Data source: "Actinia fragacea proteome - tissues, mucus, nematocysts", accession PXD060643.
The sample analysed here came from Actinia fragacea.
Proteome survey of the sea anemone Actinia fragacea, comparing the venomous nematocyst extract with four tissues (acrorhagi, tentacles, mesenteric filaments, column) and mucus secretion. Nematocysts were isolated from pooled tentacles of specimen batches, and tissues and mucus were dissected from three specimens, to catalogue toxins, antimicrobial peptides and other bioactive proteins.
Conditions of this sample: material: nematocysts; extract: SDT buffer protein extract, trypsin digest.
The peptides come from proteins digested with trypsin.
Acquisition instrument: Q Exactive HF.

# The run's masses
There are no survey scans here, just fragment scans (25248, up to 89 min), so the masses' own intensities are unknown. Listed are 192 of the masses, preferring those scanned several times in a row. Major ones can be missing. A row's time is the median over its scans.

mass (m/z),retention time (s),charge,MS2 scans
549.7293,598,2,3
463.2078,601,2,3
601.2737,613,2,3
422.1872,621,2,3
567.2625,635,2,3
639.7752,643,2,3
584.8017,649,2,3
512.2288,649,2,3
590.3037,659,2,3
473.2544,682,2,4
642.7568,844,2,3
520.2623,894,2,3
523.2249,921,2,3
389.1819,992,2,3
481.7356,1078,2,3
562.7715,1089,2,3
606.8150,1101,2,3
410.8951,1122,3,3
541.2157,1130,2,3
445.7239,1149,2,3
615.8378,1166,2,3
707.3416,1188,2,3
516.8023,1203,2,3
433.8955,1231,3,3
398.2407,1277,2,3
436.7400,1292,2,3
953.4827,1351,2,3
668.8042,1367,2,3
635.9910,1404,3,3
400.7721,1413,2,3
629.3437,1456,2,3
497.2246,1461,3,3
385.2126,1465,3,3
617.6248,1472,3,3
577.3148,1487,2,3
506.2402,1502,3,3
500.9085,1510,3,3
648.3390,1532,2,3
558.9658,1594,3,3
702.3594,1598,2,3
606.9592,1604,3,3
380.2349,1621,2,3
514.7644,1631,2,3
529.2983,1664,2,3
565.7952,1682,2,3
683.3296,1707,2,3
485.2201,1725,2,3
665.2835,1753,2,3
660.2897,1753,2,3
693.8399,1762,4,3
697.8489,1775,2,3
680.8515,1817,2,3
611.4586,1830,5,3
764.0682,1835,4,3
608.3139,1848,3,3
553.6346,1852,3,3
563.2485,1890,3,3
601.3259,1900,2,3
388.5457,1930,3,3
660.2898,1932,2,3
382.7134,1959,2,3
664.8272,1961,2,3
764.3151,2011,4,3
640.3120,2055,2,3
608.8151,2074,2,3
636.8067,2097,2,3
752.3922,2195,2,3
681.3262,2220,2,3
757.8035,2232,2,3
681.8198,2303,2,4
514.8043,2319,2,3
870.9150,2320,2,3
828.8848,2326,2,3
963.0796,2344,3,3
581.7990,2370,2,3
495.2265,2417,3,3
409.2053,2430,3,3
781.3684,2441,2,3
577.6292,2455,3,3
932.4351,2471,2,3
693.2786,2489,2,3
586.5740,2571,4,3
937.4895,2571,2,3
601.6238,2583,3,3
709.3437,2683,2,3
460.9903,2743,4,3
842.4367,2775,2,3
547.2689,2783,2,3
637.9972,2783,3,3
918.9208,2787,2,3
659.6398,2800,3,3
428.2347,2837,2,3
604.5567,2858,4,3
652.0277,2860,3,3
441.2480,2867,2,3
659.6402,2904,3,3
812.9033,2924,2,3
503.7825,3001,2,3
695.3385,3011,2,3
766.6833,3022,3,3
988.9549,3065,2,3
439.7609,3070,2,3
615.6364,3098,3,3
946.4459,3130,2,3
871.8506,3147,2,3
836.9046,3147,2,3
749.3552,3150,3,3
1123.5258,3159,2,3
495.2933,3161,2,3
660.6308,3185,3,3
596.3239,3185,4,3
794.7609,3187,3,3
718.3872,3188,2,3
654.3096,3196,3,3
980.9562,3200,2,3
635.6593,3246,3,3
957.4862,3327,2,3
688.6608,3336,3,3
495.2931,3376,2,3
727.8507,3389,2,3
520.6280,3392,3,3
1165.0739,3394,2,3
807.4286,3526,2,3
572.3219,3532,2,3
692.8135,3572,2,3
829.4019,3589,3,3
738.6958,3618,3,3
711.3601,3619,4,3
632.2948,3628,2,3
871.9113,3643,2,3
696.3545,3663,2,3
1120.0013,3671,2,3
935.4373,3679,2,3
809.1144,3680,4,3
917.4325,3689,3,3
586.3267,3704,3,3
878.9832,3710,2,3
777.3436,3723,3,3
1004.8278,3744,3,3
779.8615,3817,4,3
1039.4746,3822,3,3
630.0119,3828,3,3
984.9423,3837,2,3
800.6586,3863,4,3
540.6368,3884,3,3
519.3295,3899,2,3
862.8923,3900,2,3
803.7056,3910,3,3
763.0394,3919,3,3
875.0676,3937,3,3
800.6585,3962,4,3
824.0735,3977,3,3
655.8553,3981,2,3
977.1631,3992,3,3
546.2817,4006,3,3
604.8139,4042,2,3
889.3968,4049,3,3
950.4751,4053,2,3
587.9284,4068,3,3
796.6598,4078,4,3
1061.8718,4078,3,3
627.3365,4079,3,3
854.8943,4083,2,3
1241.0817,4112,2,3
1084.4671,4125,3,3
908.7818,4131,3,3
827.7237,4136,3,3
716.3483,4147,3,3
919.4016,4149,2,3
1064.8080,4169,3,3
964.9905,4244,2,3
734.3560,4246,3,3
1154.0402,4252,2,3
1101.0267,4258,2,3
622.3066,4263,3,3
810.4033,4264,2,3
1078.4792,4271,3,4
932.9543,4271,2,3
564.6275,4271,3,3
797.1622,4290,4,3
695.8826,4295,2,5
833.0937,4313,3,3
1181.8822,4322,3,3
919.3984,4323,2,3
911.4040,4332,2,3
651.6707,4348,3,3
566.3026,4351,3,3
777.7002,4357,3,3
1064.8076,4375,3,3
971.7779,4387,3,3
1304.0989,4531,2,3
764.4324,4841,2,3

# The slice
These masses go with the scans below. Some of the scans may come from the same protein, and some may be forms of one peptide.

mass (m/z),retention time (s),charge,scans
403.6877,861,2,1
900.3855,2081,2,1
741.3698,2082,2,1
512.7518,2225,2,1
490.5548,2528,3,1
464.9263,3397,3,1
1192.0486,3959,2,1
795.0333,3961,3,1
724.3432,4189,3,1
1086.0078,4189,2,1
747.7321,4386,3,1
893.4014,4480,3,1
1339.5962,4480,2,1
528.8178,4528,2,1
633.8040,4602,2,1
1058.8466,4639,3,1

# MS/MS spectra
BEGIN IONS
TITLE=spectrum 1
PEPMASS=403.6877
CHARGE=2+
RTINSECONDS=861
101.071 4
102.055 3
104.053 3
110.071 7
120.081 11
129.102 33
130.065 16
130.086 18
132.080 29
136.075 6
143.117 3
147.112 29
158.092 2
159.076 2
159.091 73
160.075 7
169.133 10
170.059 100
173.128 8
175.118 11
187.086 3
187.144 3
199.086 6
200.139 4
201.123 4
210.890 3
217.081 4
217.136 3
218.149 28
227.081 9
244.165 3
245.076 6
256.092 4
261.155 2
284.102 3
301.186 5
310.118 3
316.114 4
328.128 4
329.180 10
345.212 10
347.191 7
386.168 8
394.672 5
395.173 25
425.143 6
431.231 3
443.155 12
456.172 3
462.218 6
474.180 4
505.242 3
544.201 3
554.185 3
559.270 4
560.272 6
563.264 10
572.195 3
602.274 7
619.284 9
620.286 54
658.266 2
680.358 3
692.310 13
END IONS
First choice: WGTDEAK
Probability correct: 0.99
Source protein: Annexin (LOC116292804, A0A6P8HTJ7, Actinia tenebrosa)
Peak labels:
y_1: 147.112
y_2: 218.149
y_3: 347.191
y_4: 462.218
y_5: 563.264
y_6: 620.286
y_1-H2O: 129.102
y_1-NH3: 130.086
y_2-H2O: 200.139
y_2-NH3: 201.123
y_3-H2O: 329.180
y_6-H2O: 602.274
prec-NH3++: 395.173
DEA internal: 316.114
imm E: 102.055
imm W: 159.091

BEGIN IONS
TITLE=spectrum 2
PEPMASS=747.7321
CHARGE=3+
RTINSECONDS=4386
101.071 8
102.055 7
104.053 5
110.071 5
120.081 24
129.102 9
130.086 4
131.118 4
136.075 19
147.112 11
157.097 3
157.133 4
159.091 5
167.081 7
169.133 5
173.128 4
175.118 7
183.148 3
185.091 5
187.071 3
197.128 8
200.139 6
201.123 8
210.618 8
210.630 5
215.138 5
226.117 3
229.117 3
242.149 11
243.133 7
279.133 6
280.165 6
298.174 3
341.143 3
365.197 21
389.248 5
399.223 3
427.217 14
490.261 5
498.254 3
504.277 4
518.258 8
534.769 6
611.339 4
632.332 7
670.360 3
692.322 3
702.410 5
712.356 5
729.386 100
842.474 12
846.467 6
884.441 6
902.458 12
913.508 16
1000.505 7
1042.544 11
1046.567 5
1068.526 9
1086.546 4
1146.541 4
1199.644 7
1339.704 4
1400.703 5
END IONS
First choice: YTGPVSSPLPSLEALPQDTLR
Probability correct: 0.99
Source protein: Glypican-6-like (LOC116286808, A0A6P8H9T8, Actinia tenebrosa)
Peak labels:
y_1: 175.118
y_3: 389.248
y_4: 504.277
y_5: 632.332
y_6: 729.386
y_6++: 365.197
y_7: 842.474
y_8: 913.508
y_9: 1042.544
y_12: 1339.704
y_12++: 670.360
b_5: 518.258
b_7: 692.322
b_9: 902.458
b_11: 1086.546
y_6-NH3: 712.356
b_9-H2O: 884.441
b_11-H2O: 1068.526
a_5: 490.261
SP-CO internal: 157.097
SP-H2O internal: 167.081
PV-CO internal: 169.133
SL-CO internal: 173.128
SP internal: 185.091
PV internal: 197.128
SL internal: 201.123
TL internal: 215.138
PQ internal: 226.117
LE internal: 243.133
SPL-H2O internal: 280.165
SPL internal: 298.174
PQD internal: 341.143
PSLE internal: 427.217
PSLEA internal: 498.254
PSLEAL internal: 611.339
imm Q: 101.071
imm E: 102.055
imm Y: 136.075

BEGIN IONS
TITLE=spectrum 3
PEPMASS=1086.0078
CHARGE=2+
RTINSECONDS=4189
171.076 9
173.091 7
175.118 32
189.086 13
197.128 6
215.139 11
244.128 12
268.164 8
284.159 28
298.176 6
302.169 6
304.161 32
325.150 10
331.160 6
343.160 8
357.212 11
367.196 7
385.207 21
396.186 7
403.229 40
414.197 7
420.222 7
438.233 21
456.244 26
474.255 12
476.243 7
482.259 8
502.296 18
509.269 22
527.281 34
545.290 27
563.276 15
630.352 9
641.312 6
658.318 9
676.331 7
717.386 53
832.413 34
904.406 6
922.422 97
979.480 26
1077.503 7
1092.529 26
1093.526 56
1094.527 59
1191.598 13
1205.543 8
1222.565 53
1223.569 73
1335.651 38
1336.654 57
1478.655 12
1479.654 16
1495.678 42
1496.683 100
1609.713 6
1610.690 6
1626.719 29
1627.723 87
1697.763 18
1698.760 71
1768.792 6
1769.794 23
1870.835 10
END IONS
First choice: STLTAAMC(cam)LENFDSQVVER
Probability correct: 0.99
Source protein: Actin-related protein 2/3 complex subunit 4 (LOC116294577, A0A6P8HZG8, Actinia tenebrosa)
Peak labels:
y_1: 175.118
y_2: 304.161
y_3: 403.229
y_4: 502.296
y_5: 630.352
y_6: 717.386
y_7: 832.413
y_8: 979.480
y_9: 1093.526
y_10: 1222.565
y_11: 1335.651
y_12: 1495.678
y_13: 1626.719
y_14: 1697.763
b_2: 189.086
b_3: 302.169
b_5: 474.255
b_6: 545.290
b_7: 676.331
b_16: 1768.792
y_10-NH3: 1205.543
y_12-NH3: 1478.655
b_2-H2O: 171.076
b_3-H2O: 284.159
b_4-H2O: 385.207
b_5-H2O: 456.244
b_6-H2O: 527.281
b_7-H2O: 658.318
TA internal: 173.091
TL-H2O internal: 197.128
TL internal: 215.139
TAA internal: 244.128
LTAA internal: 357.212
y_9 M+1: 1094.527
y_10 M+1: 1223.569
y_11 M+1: 1336.654
y_12-NH3 M+1: 1479.654

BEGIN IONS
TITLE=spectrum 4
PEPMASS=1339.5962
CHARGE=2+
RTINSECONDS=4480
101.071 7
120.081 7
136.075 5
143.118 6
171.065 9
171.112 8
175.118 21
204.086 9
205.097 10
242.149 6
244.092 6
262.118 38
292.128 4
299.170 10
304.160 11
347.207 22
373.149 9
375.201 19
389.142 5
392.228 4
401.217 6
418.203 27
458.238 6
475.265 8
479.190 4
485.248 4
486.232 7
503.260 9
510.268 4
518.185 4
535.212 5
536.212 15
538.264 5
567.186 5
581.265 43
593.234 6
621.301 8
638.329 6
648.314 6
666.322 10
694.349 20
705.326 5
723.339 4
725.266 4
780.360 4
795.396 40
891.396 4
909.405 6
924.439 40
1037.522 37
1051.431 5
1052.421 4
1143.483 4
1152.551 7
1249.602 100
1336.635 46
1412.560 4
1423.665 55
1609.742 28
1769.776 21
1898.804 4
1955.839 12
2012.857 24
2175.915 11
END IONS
First choice: GFGLQYGGEC(cam)WSSPDIETLYNER
Probability correct: 0.99
Source protein: Uncharacterized protein LOC116302554 (LOC116302554, A0A6P8IME2, Actinia tenebrosa)
Peak labels:
y_1: 175.118
y_2: 304.160
y_3: 418.203
y_4: 581.265
y_5: 694.349
y_6: 795.396
y_7: 924.439
y_8: 1037.522
y_9: 1152.551
y_10: 1249.602
y_11: 1336.635
y_12: 1423.665
y_13: 1609.742
y_14: 1769.776
y_15: 1898.804
y_16: 1955.839
y_17: 2012.857
y_18: 2175.915
b_2: 205.097
b_3: 262.118
b_4: 375.201
b_5: 503.260
b_6: 666.322
b_7: 723.339
b_8: 780.360
b_9: 909.405
y_19-H2O++: 1143.483
b_5-H2O: 485.248
b_5-NH3: 486.232
b_6-H2O: 648.314
b_7-H2O: 705.326
b_9-H2O: 891.396
b_10-H2O: 1051.431
b_13-NH3: 1412.560
a_4: 347.207
a_5: 475.265
a_6: 638.329
GL-CO internal: 143.118
GL internal: 171.112
LQ internal: 242.149
NE internal: 244.092
QY internal: 292.128
GLQ internal: 299.170
imm Q: 101.071
imm F: 120.081
imm Y: 136.075

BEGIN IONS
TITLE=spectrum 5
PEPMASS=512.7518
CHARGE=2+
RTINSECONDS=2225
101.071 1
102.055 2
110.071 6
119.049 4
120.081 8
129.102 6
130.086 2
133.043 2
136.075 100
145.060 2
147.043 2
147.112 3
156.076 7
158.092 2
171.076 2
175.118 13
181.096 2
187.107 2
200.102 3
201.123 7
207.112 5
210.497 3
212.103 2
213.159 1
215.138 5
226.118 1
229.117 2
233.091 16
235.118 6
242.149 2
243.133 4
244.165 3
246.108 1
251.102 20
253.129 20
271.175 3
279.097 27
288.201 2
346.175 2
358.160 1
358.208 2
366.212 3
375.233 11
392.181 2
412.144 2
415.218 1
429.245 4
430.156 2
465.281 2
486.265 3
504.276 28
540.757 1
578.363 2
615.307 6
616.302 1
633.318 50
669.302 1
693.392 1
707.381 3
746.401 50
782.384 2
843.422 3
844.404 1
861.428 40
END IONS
First choice: YDIEESIR
Probability correct: 0.99
Source protein: Annexin (LOC116292804, A0A6P8HTJ7, Actinia tenebrosa)
Peak labels:
y_1: 175.118
y_2: 288.201
y_3: 375.233
y_4: 504.276
y_5: 633.318
y_6: 746.401
y_7: 861.428
b_2: 279.097
b_3: 392.181
y_1-NH3: 158.092
y_2-NH3: 271.175
y_3-NH3: 358.208
y_4-H2O: 486.265
y_5-H2O: 615.307
y_7-H2O: 843.422
y_7-NH3: 844.404
a_2: 251.102
SI internal: 201.123
IE-CO internal: 215.138
DI internal: 229.117
IE internal: 243.133
DIE internal: 358.160
imm E: 102.055
imm Y: 136.075

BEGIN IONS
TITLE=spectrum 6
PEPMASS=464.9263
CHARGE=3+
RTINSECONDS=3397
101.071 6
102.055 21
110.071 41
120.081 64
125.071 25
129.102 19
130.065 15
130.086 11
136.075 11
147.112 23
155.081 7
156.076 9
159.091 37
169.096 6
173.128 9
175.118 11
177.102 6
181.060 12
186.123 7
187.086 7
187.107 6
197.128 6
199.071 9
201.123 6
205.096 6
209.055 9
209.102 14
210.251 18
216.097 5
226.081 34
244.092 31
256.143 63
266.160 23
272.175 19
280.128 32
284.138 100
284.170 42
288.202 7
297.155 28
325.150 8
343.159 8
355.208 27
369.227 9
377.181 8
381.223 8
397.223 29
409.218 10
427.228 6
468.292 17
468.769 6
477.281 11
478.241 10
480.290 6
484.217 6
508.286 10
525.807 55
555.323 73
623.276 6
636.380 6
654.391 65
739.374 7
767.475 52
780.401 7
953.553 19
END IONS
First choice: ENVPWIVSLAHK
Probability correct: 0.99
Source protein: Purple acid phosphatase (LOC116307841, A0A6P8J307, Actinia tenebrosa)
Peak labels:
y_1: 147.112
y_2: 284.170
y_3: 355.208
y_4: 468.292
y_5: 555.323
y_6: 654.391
y_7: 767.475
y_8: 953.553
y_8++: 477.281
y_9++: 525.807
b_2: 244.092
b_3: 343.159
b_6: 739.374
y_1-H2O: 129.102
y_1-NH3: 130.086
y_2-H2O: 266.160
y_6-H2O: 636.380
y_8-NH3++: 468.769
b_2-H2O: 226.081
b_3-H2O: 325.150
a_1: 102.055
a_2: 216.097
VS-H2O internal: 169.096
SL-CO internal: 173.128
VS internal: 187.107
VP internal: 197.128
SL internal: 201.123
AH internal: 209.102
PW-CO internal: 256.143
PW internal: 284.138
PWI internal: 397.223
SLAH internal: 409.218
imm H: 110.071
imm W: 159.091

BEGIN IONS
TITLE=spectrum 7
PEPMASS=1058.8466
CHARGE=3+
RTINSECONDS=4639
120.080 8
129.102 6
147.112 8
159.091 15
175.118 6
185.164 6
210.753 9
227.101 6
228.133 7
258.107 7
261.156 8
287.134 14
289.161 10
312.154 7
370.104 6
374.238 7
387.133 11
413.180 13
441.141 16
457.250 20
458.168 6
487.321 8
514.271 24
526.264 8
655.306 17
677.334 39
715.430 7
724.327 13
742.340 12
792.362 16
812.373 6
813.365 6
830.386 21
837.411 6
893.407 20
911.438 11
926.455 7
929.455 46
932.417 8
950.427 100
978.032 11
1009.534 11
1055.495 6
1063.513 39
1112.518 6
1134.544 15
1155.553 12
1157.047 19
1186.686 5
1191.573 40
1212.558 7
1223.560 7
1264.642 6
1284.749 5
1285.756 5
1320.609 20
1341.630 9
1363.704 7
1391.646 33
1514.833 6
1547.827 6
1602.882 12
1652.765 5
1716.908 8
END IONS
First choice: VLSDASQEVPEWLESIAEGAIGTDYGPAGGR
Probability correct: 0.99
Source protein: RNA helicase (LOC116298175, A0A6P8I1J2, Actinia tenebrosa)
Peak labels:
y_1: 175.118
y_3: 289.161
y_5: 457.250
y_6: 514.271
y_7: 677.334
y_8: 792.362
y_9: 893.407
y_10: 950.427
y_11: 1063.513
y_12: 1134.544
y_13: 1191.573
y_14: 1320.609
y_15: 1391.646
b_8: 830.386
b_9: 929.455
b_11: 1155.553
b_12: 1341.630
y_10-H2O: 932.417
b_8-H2O: 812.373
b_8-NH3: 813.365
b_9-H2O: 911.438
b_15-H2O: 1652.765
a_2: 185.164
PE internal: 227.101
QE internal: 258.107
ASQ internal: 287.134
PEW internal: 413.180
PEWL internal: 526.264
PEWLE internal: 655.306
PEWLES internal: 742.340
imm W: 159.091

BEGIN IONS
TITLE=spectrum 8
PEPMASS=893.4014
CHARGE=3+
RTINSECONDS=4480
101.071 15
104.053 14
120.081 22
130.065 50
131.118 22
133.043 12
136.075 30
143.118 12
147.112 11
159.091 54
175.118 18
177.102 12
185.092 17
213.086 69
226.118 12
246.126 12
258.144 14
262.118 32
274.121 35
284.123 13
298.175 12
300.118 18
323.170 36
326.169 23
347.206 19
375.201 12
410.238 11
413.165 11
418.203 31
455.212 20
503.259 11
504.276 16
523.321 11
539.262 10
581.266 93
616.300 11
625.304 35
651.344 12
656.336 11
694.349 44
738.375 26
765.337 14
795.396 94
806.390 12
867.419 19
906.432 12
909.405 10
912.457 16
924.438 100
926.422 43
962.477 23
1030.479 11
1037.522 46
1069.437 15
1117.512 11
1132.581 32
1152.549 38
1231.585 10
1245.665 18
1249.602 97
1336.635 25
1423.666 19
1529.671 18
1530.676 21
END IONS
Same neutral mass as scan 4, in a different charge state and at about the same time. The peaks in common include scan 4's y_5, y_6, y_7, y_8, y_9, y_10, y_11 and y_12.
First choice: GFGLQYGGEC(cam)WSSPDIETLYNER
Probability correct: 0.99
Source protein: Uncharacterized protein LOC116302554 (LOC116302554, A0A6P8IME2, Actinia tenebrosa)
Peak labels:
y_1: 175.118
y_3: 418.203
y_4: 581.266
y_5: 694.349
y_6: 795.396
y_7: 924.438
y_8: 1037.522
y_9: 1152.549
y_10: 1249.602
y_10++: 625.304
y_11: 1336.635
y_12: 1423.666
b_3: 262.118
b_4: 375.201
b_5: 503.259
b_9: 909.405
b_10: 1069.437
y_7-H2O: 906.432
y_10-H2O: 1231.585
y_10-H2O++: 616.300
a_2: 177.102
a_4: 347.206
SP internal: 185.092
PD internal: 213.086
SPD internal: 300.118
PDI internal: 326.169
PDIE internal: 455.212
imm Q: 101.071
imm F: 120.081
imm C(cam): 133.043
imm Y: 136.075
imm W: 159.091

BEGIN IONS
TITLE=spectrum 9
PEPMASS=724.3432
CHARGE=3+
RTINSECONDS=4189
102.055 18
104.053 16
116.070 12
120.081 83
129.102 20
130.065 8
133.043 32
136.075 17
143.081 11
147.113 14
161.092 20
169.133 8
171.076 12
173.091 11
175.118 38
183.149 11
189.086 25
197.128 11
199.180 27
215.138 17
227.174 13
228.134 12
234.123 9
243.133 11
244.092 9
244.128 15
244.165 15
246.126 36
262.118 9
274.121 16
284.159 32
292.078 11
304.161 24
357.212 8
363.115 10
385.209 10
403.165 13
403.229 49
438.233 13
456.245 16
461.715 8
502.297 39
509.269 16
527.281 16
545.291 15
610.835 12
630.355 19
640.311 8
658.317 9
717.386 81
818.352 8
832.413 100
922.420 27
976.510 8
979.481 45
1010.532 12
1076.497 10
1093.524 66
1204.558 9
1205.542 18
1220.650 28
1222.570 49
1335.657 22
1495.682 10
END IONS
Same neutral mass as scan 3, at another charge and at about the same time. Shared peaks include scan 3's y_5, y_6, y_7, y_8, y_9, y_10, y_11 and y_12.
First choice: STLTAAMC(cam)LENFDSQVVER
Probability correct: 0.99
Source protein: Actin-related protein 2/3 complex subunit 4 (LOC116294577, A0A6P8HZG8, Actinia tenebrosa)
Peak labels:
y_1: 175.118
y_2: 304.161
y_3: 403.229
y_4: 502.297
y_5: 630.355
y_6: 717.386
y_7: 832.413
y_8: 979.481
y_9: 1093.524
y_10: 1222.570
y_11: 1335.657
y_12: 1495.682
b_2: 189.086
b_6: 545.291
y_9-NH3: 1076.497
y_10-H2O: 1204.558
y_10-NH3: 1205.542
b_2-H2O: 171.076
b_3-H2O: 284.159
b_4-H2O: 385.209
b_5-H2O: 456.245
b_6-H2O: 527.281
b_7-H2O: 658.317
b_8-H2O: 818.352
a_2: 161.092
AA internal: 143.081
TA internal: 173.091
TL-H2O internal: 197.128
TL internal: 215.138
QV internal: 228.134
NF-CO internal: 234.123
LE internal: 243.133
EN internal: 244.092
TAA internal: 244.128
C(cam)L-CO internal: 246.126
NF internal: 262.118
C(cam)L internal: 274.121
MC(cam) internal: 292.078
LTAA internal: 357.212
AMC(cam) internal: 363.115
C(cam)LE internal: 403.165
imm E: 102.055
imm M: 104.053
imm F: 120.081
imm C(cam): 133.043

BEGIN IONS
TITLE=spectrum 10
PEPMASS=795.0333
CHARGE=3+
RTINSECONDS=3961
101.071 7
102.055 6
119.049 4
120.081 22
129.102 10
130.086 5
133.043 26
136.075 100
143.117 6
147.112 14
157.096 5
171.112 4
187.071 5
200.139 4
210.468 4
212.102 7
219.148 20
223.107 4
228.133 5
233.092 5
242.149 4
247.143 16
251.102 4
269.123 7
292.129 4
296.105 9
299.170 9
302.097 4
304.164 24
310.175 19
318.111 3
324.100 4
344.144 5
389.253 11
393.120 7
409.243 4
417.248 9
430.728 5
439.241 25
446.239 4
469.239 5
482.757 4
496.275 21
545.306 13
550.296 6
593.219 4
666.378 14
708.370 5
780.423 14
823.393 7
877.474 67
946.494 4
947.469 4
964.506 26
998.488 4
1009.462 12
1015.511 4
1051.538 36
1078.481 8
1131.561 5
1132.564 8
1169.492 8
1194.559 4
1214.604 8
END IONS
First choice: VFGIQYDGEC(cam)YSSPNGLSVYK
Probability correct: 0.99
Source protein: Uncharacterized protein LOC116302554 (LOC116302554, A0A6P8IME2, Actinia tenebrosa)
Peak labels:
y_1: 147.112
y_2: 310.175
y_3: 409.243
y_4: 496.275
y_6: 666.378
y_7: 780.423
y_8: 877.474
y_8++: 439.241
y_9: 964.506
y_9++: 482.757
y_10: 1051.538
y_11: 1214.604
b_2: 247.143
b_3: 304.164
b_4: 417.248
b_5: 545.306
b_6: 708.370
b_7: 823.393
b_9: 1009.462
b_10: 1169.492
y_1-H2O: 129.102
y_1-NH3: 130.086
y_8-NH3++: 430.728
y_9-H2O: 946.494
a_2: 219.148
a_4: 389.253
GI-CO internal: 143.117
GI internal: 171.112
GE internal: 187.071
PN internal: 212.102
YS-CO internal: 223.107
YS-H2O internal: 233.092
IQ internal: 242.149
YS internal: 251.102
PNG internal: 269.123
QY internal: 292.129
C(cam)Y-CO internal: 296.105
GIQ internal: 299.170
DGE internal: 302.097
C(cam)Y internal: 324.100
FGIQ internal: 446.239
PNGLS internal: 469.239
imm Q: 101.071
imm E: 102.055
imm F: 120.081
imm C(cam): 133.043
imm Y: 136.075

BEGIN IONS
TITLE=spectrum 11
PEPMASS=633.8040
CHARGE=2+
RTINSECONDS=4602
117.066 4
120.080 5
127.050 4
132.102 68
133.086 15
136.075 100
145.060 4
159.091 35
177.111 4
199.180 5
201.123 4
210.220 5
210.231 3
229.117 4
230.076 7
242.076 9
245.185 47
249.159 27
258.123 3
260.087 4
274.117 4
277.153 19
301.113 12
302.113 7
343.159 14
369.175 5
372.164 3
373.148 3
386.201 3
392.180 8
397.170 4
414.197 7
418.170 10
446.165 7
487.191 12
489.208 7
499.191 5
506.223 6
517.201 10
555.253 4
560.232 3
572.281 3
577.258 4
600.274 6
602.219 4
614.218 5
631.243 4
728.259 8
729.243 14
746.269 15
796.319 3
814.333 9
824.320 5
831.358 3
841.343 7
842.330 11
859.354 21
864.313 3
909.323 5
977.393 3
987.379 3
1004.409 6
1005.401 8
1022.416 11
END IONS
First choice: GSDWANDIYLI
Probability correct: 0.99
Source protein: Uncharacterized protein LOC116302554 (LOC116302554, A0A6P8IME2, Actinia tenebrosa)
Peak labels:
y_1: 132.102
y_2: 245.185
b_2: 145.060
b_3: 260.087
b_4: 446.165
b_5: 517.201
b_6: 631.243
b_7: 746.269
b_8: 859.354
b_9: 1022.416
b_2-H2O: 127.050
b_3-H2O: 242.076
b_5-H2O: 499.191
b_6-NH3: 614.218
b_7-H2O: 728.259
b_7-NH3: 729.243
b_8-H2O: 841.343
b_8-NH3: 842.330
b_9-H2O: 1004.409
a_2: 117.066
a_4: 418.170
a_5: 489.208
a_8: 831.358
DI-CO internal: 201.123
DI internal: 229.117
ND internal: 230.076
IY-CO internal: 249.159
WA internal: 258.123
DW-CO internal: 274.117
IY internal: 277.153
AND internal: 301.113
DW internal: 302.113
NDI internal: 343.159
WAN internal: 372.164
DWA internal: 373.148
DIY internal: 392.180
ANDI internal: 414.197
DWAN internal: 487.191
NDIY internal: 506.223
imm Y: 136.075
imm W: 159.091

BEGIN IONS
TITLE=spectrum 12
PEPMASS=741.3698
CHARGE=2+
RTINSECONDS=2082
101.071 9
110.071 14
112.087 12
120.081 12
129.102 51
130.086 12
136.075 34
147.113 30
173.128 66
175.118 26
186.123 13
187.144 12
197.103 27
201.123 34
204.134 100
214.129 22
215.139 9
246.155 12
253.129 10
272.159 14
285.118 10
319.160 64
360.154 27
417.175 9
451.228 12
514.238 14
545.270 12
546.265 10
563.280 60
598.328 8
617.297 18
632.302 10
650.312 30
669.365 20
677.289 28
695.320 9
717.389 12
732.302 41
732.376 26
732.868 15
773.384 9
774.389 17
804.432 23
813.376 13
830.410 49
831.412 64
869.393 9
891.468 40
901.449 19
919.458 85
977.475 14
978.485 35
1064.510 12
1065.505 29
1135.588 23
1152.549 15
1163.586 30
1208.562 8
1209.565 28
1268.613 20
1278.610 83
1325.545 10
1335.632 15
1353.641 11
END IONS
First choice: GRPSVTAYSPFDGK
Probability correct: 0.99
Source protein: Annexin (LOC116292804, A0A6P8HTJ7, Actinia tenebrosa)
Peak labels:
y_1: 147.113
y_2: 204.134
y_3: 319.160
y_5: 563.280
y_6: 650.312
y_7: 813.376
y_12: 1268.613
b_2: 214.129
b_6: 598.328
b_7: 669.365
b_9: 919.458
b_11: 1163.586
b_12: 1278.610
b_13: 1335.632
y_1-H2O: 129.102
y_1-NH3: 130.086
y_2-H2O: 186.123
y_5-H2O: 545.270
y_6-H2O: 632.302
b_2-NH3: 197.103
b_9-H2O: 901.449
b_9-H2O++: 451.228
a_9: 891.468
a_11: 1135.588
VT-CO internal: 173.128
VT internal: 201.123
VTA internal: 272.159
PFD internal: 360.154
PFDG internal: 417.175
imm R-NH3: 112.087
imm F: 120.081
imm Y: 136.075

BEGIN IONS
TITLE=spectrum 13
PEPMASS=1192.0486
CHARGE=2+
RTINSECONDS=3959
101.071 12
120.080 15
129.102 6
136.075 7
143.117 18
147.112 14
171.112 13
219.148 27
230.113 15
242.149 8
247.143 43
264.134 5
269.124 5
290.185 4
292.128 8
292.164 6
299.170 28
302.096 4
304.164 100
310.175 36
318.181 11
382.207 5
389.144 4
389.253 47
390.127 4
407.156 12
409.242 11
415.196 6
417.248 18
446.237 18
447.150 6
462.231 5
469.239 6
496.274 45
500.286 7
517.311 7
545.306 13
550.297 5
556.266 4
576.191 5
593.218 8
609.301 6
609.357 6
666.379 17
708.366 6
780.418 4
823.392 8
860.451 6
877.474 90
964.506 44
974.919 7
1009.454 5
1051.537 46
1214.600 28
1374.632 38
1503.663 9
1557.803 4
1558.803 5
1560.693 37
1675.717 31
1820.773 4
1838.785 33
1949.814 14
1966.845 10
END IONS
Same neutral mass as scan 10, at another charge and at about the same time. Shared peaks include that scan's y_3, y_4, y_6, y_7, y_8, y_9, y_10 and y_11.
First choice: VFGIQYDGEC(cam)YSSPNGLSVYK
Probability correct: 0.99
Source protein: Uncharacterized protein LOC116302554 (LOC116302554, A0A6P8IME2, Actinia tenebrosa)
Peak labels:
y_1: 147.112
y_2: 310.175
y_3: 409.242
y_4: 496.274
y_5: 609.357
y_6: 666.379
y_7: 780.418
y_8: 877.474
y_9: 964.506
y_10: 1051.537
y_11: 1214.600
y_12: 1374.632
y_13: 1503.663
y_14: 1560.693
y_15: 1675.717
y_16: 1838.785
y_17: 1966.845
b_2: 247.143
b_3: 304.164
b_4: 417.248
b_5: 545.306
b_6: 708.366
b_7: 823.392
b_9: 1009.454
y_1-H2O: 129.102
y_2-H2O: 292.164
y_8-NH3: 860.451
y_16-H2O: 1820.773
y_17-NH3: 1949.814
y_17-H2O++: 974.919
a_2: 219.148
a_4: 389.253
a_5: 517.311
GI-CO internal: 143.117
GI internal: 171.112
IQ internal: 242.149
QY-CO internal: 264.134
PNG internal: 269.124
QY internal: 292.128
GIQ internal: 299.170
DGE internal: 302.096
FGI internal: 318.181
PNGL internal: 382.207
QYD internal: 407.156
FGIQ internal: 446.237
GIQY internal: 462.231
PNGLS internal: 469.239
imm Q: 101.071
imm F: 120.080
imm Y: 136.075

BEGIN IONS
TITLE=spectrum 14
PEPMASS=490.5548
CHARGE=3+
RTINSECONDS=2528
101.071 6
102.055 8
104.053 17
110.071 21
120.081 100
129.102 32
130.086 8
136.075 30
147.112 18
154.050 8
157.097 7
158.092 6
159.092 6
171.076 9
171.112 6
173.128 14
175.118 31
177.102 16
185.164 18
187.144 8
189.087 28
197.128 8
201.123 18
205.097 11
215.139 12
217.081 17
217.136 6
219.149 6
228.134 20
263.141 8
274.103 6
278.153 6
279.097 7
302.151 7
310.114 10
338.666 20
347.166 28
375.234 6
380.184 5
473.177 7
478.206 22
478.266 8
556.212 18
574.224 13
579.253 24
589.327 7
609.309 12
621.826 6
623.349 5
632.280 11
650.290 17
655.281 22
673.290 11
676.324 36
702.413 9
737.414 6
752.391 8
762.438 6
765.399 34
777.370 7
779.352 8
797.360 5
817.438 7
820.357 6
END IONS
First choice: DGHYTVFATMGDR
Probability correct: 0.99
Source protein: Uncharacterized protein LOC116291402 (LOC116291402, A0A6P8HP75, Actinia tenebrosa)
Peak labels:
y_1: 175.118
y_3: 347.166
y_4: 478.206
y_5: 579.253
y_6: 650.290
y_7: 797.360
b_3: 310.114
b_4: 473.177
b_5: 574.224
b_6: 673.290
b_7: 820.357
y_1-NH3: 158.092
y_6-H2O: 632.280
y_7-H2O: 779.352
b_5-H2O: 556.212
b_6-H2O: 655.281
TV-CO internal: 173.128
TV internal: 201.123
imm M: 104.053
imm H: 110.071
imm F: 120.081
imm Y: 136.075

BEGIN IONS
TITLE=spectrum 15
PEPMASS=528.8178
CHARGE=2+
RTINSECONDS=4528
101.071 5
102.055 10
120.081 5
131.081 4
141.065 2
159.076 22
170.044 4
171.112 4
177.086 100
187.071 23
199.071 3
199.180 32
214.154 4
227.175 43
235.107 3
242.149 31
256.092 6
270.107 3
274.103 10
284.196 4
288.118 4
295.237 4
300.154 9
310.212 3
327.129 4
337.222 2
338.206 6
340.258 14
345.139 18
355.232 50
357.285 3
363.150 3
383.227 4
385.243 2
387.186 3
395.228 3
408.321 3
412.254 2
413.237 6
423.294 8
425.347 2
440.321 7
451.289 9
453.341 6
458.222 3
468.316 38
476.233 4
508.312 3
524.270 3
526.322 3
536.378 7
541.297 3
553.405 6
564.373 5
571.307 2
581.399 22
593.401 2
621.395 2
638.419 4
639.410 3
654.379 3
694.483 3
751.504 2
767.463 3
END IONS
First choice: ILLQLIGESA
Probability correct: 0.99
Source protein: Annexin (LOC116292804, A0A6P8HTJ7, Actinia tenebrosa)
Peak labels:
y_2: 177.086
y_4: 363.150
y_5: 476.233
b_2: 227.175
b_3: 340.258
b_4: 468.316
b_5: 581.399
b_6: 694.483
b_7: 751.504
y_2-H2O: 159.076
y_3-H2O: 288.118
y_4-H2O: 345.139
y_5-H2O: 458.222
y_6-H2O: 571.307
b_4-NH3: 451.289
b_5-NH3: 564.373
a_2: 199.180
a_4: 440.321
a_5: 553.405
IG internal: 171.112
GE internal: 187.071
LQ-CO internal: 214.154
LQ internal: 242.149
GES-H2O internal: 256.092
GES internal: 274.103
LIG internal: 284.196
IGE internal: 300.154
LLQ internal: 355.232
IGES internal: 387.186
QLIG internal: 412.254
LIGE internal: 413.237
imm Q: 101.071
imm E: 102.055

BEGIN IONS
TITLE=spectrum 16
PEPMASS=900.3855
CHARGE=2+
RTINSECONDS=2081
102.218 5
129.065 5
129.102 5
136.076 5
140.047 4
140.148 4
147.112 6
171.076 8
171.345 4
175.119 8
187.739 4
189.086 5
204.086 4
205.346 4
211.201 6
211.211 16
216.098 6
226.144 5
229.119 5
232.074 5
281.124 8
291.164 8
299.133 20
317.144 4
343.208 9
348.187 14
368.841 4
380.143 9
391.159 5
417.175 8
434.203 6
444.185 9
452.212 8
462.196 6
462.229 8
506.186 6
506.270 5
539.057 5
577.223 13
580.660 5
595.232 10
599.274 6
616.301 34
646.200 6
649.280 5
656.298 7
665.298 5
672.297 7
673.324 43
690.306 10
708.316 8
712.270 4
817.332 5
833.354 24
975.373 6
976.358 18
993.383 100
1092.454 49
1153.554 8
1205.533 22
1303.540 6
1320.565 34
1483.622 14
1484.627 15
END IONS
First choice: AGSTYDLVC(cam)C(cam)GPGNGGSK
Probability correct: 0.99
Source protein: Uncharacterized protein LOC116291402 (LOC116291402, A0A6P8HP75, Actinia tenebrosa)
Peak labels:
y_1: 147.112
y_3: 291.164
y_4: 348.187
y_5: 462.229
y_7: 616.301
y_8: 673.324
y_9: 833.354
y_9++: 417.175
y_10: 993.383
y_11: 1092.454
y_12: 1205.533
y_13: 1320.565
y_14: 1483.622
b_2: 129.065
b_3: 216.098
b_4: 317.144
b_6: 595.232
b_7: 708.316
y_1-H2O: 129.102
y_7-NH3: 599.274
y_8-NH3: 656.298
y_10-H2O: 975.373
y_10-NH3: 976.358
y_13-NH3: 1303.540
b_4-H2O: 299.133
b_5-H2O: 462.196
b_6-H2O: 577.223
b_7-H2O: 690.306
ST-H2O internal: 171.076
ST internal: 189.086
DL internal: 229.119
TYD internal: 380.143
imm Y: 136.076
y_14 M+1: 1484.627

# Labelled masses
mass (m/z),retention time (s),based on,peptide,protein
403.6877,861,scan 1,WGTDEAK,Annexin (A0A6P8HTJ7)
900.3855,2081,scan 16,AGSTYDLVC(cam)C(cam)GPGNGGSK,Uncharacterized protein LOC116291402 (A0A6P8HP75)
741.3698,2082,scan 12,GRPSVTAYSPFDGK,Annexin (A0A6P8HTJ7)
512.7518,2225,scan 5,YDIEESIR,Annexin (A0A6P8HTJ7)
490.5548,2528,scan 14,DGHYTVFATMGDR,Uncharacterized protein LOC116291402 (A0A6P8HP75)
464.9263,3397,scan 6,ENVPWIVSLAHK,Purple acid phosphatase (A0A6P8J307)
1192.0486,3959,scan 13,VFGIQYDGEC(cam)YSSPNGLSVYK,Uncharacterized protein LOC116302554 (A0A6P8IME2)
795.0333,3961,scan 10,VFGIQYDGEC(cam)YSSPNGLSVYK,Uncharacterized protein LOC116302554 (A0A6P8IME2)
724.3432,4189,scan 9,STLTAAMC(cam)LENFDSQVVER,Actin-related protein 2/3 complex subunit 4 (A0A6P8HZG8)
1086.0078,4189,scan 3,STLTAAMC(cam)LENFDSQVVER,Actin-related protein 2/3 complex subunit 4 (A0A6P8HZG8)
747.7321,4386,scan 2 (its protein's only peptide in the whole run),YTGPVSSPLPSLEALPQDTLR,Glypican-6-like (A0A6P8H9T8) (rests on one peptide)
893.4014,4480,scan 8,GFGLQYGGEC(cam)WSSPDIETLYNER,Uncharacterized protein LOC116302554 (A0A6P8IME2)
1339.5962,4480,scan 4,GFGLQYGGEC(cam)WSSPDIETLYNER,Uncharacterized protein LOC116302554 (A0A6P8IME2)
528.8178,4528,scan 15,ILLQLIGESA,Annexin (A0A6P8HTJ7)
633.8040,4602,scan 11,GSDWANDIYLI,Uncharacterized protein LOC116302554 (A0A6P8IME2)
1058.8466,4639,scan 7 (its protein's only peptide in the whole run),VLSDASQEVPEWLESIAEGAIGTDYGPAGGR,RNA helicase (A0A6P8I1J2) (rests on one peptide)

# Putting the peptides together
- Scans 1, 5, 12 and 15: 4 peptides of Annexin (LOC116292804, A0A6P8HTJ7, Actinia tenebrosa). These scans cover residues 170-183, 352-358, 384-391 and 476-485 of its 485 residues.
- Scans 4, 8, 10, 11 and 13: 3 peptides of Uncharacterized protein LOC116302554 (LOC116302554, A0A6P8IME2, Actinia tenebrosa). These scans cover residues 514-534, 602-624 and 635-645 of its 645 residues.
- Scans 14 and 16: 2 peptides of Uncharacterized protein LOC116291402 (LOC116291402, A0A6P8HP75, Actinia tenebrosa). These scans cover residues 198-215 and 233-245 of its 260 residues.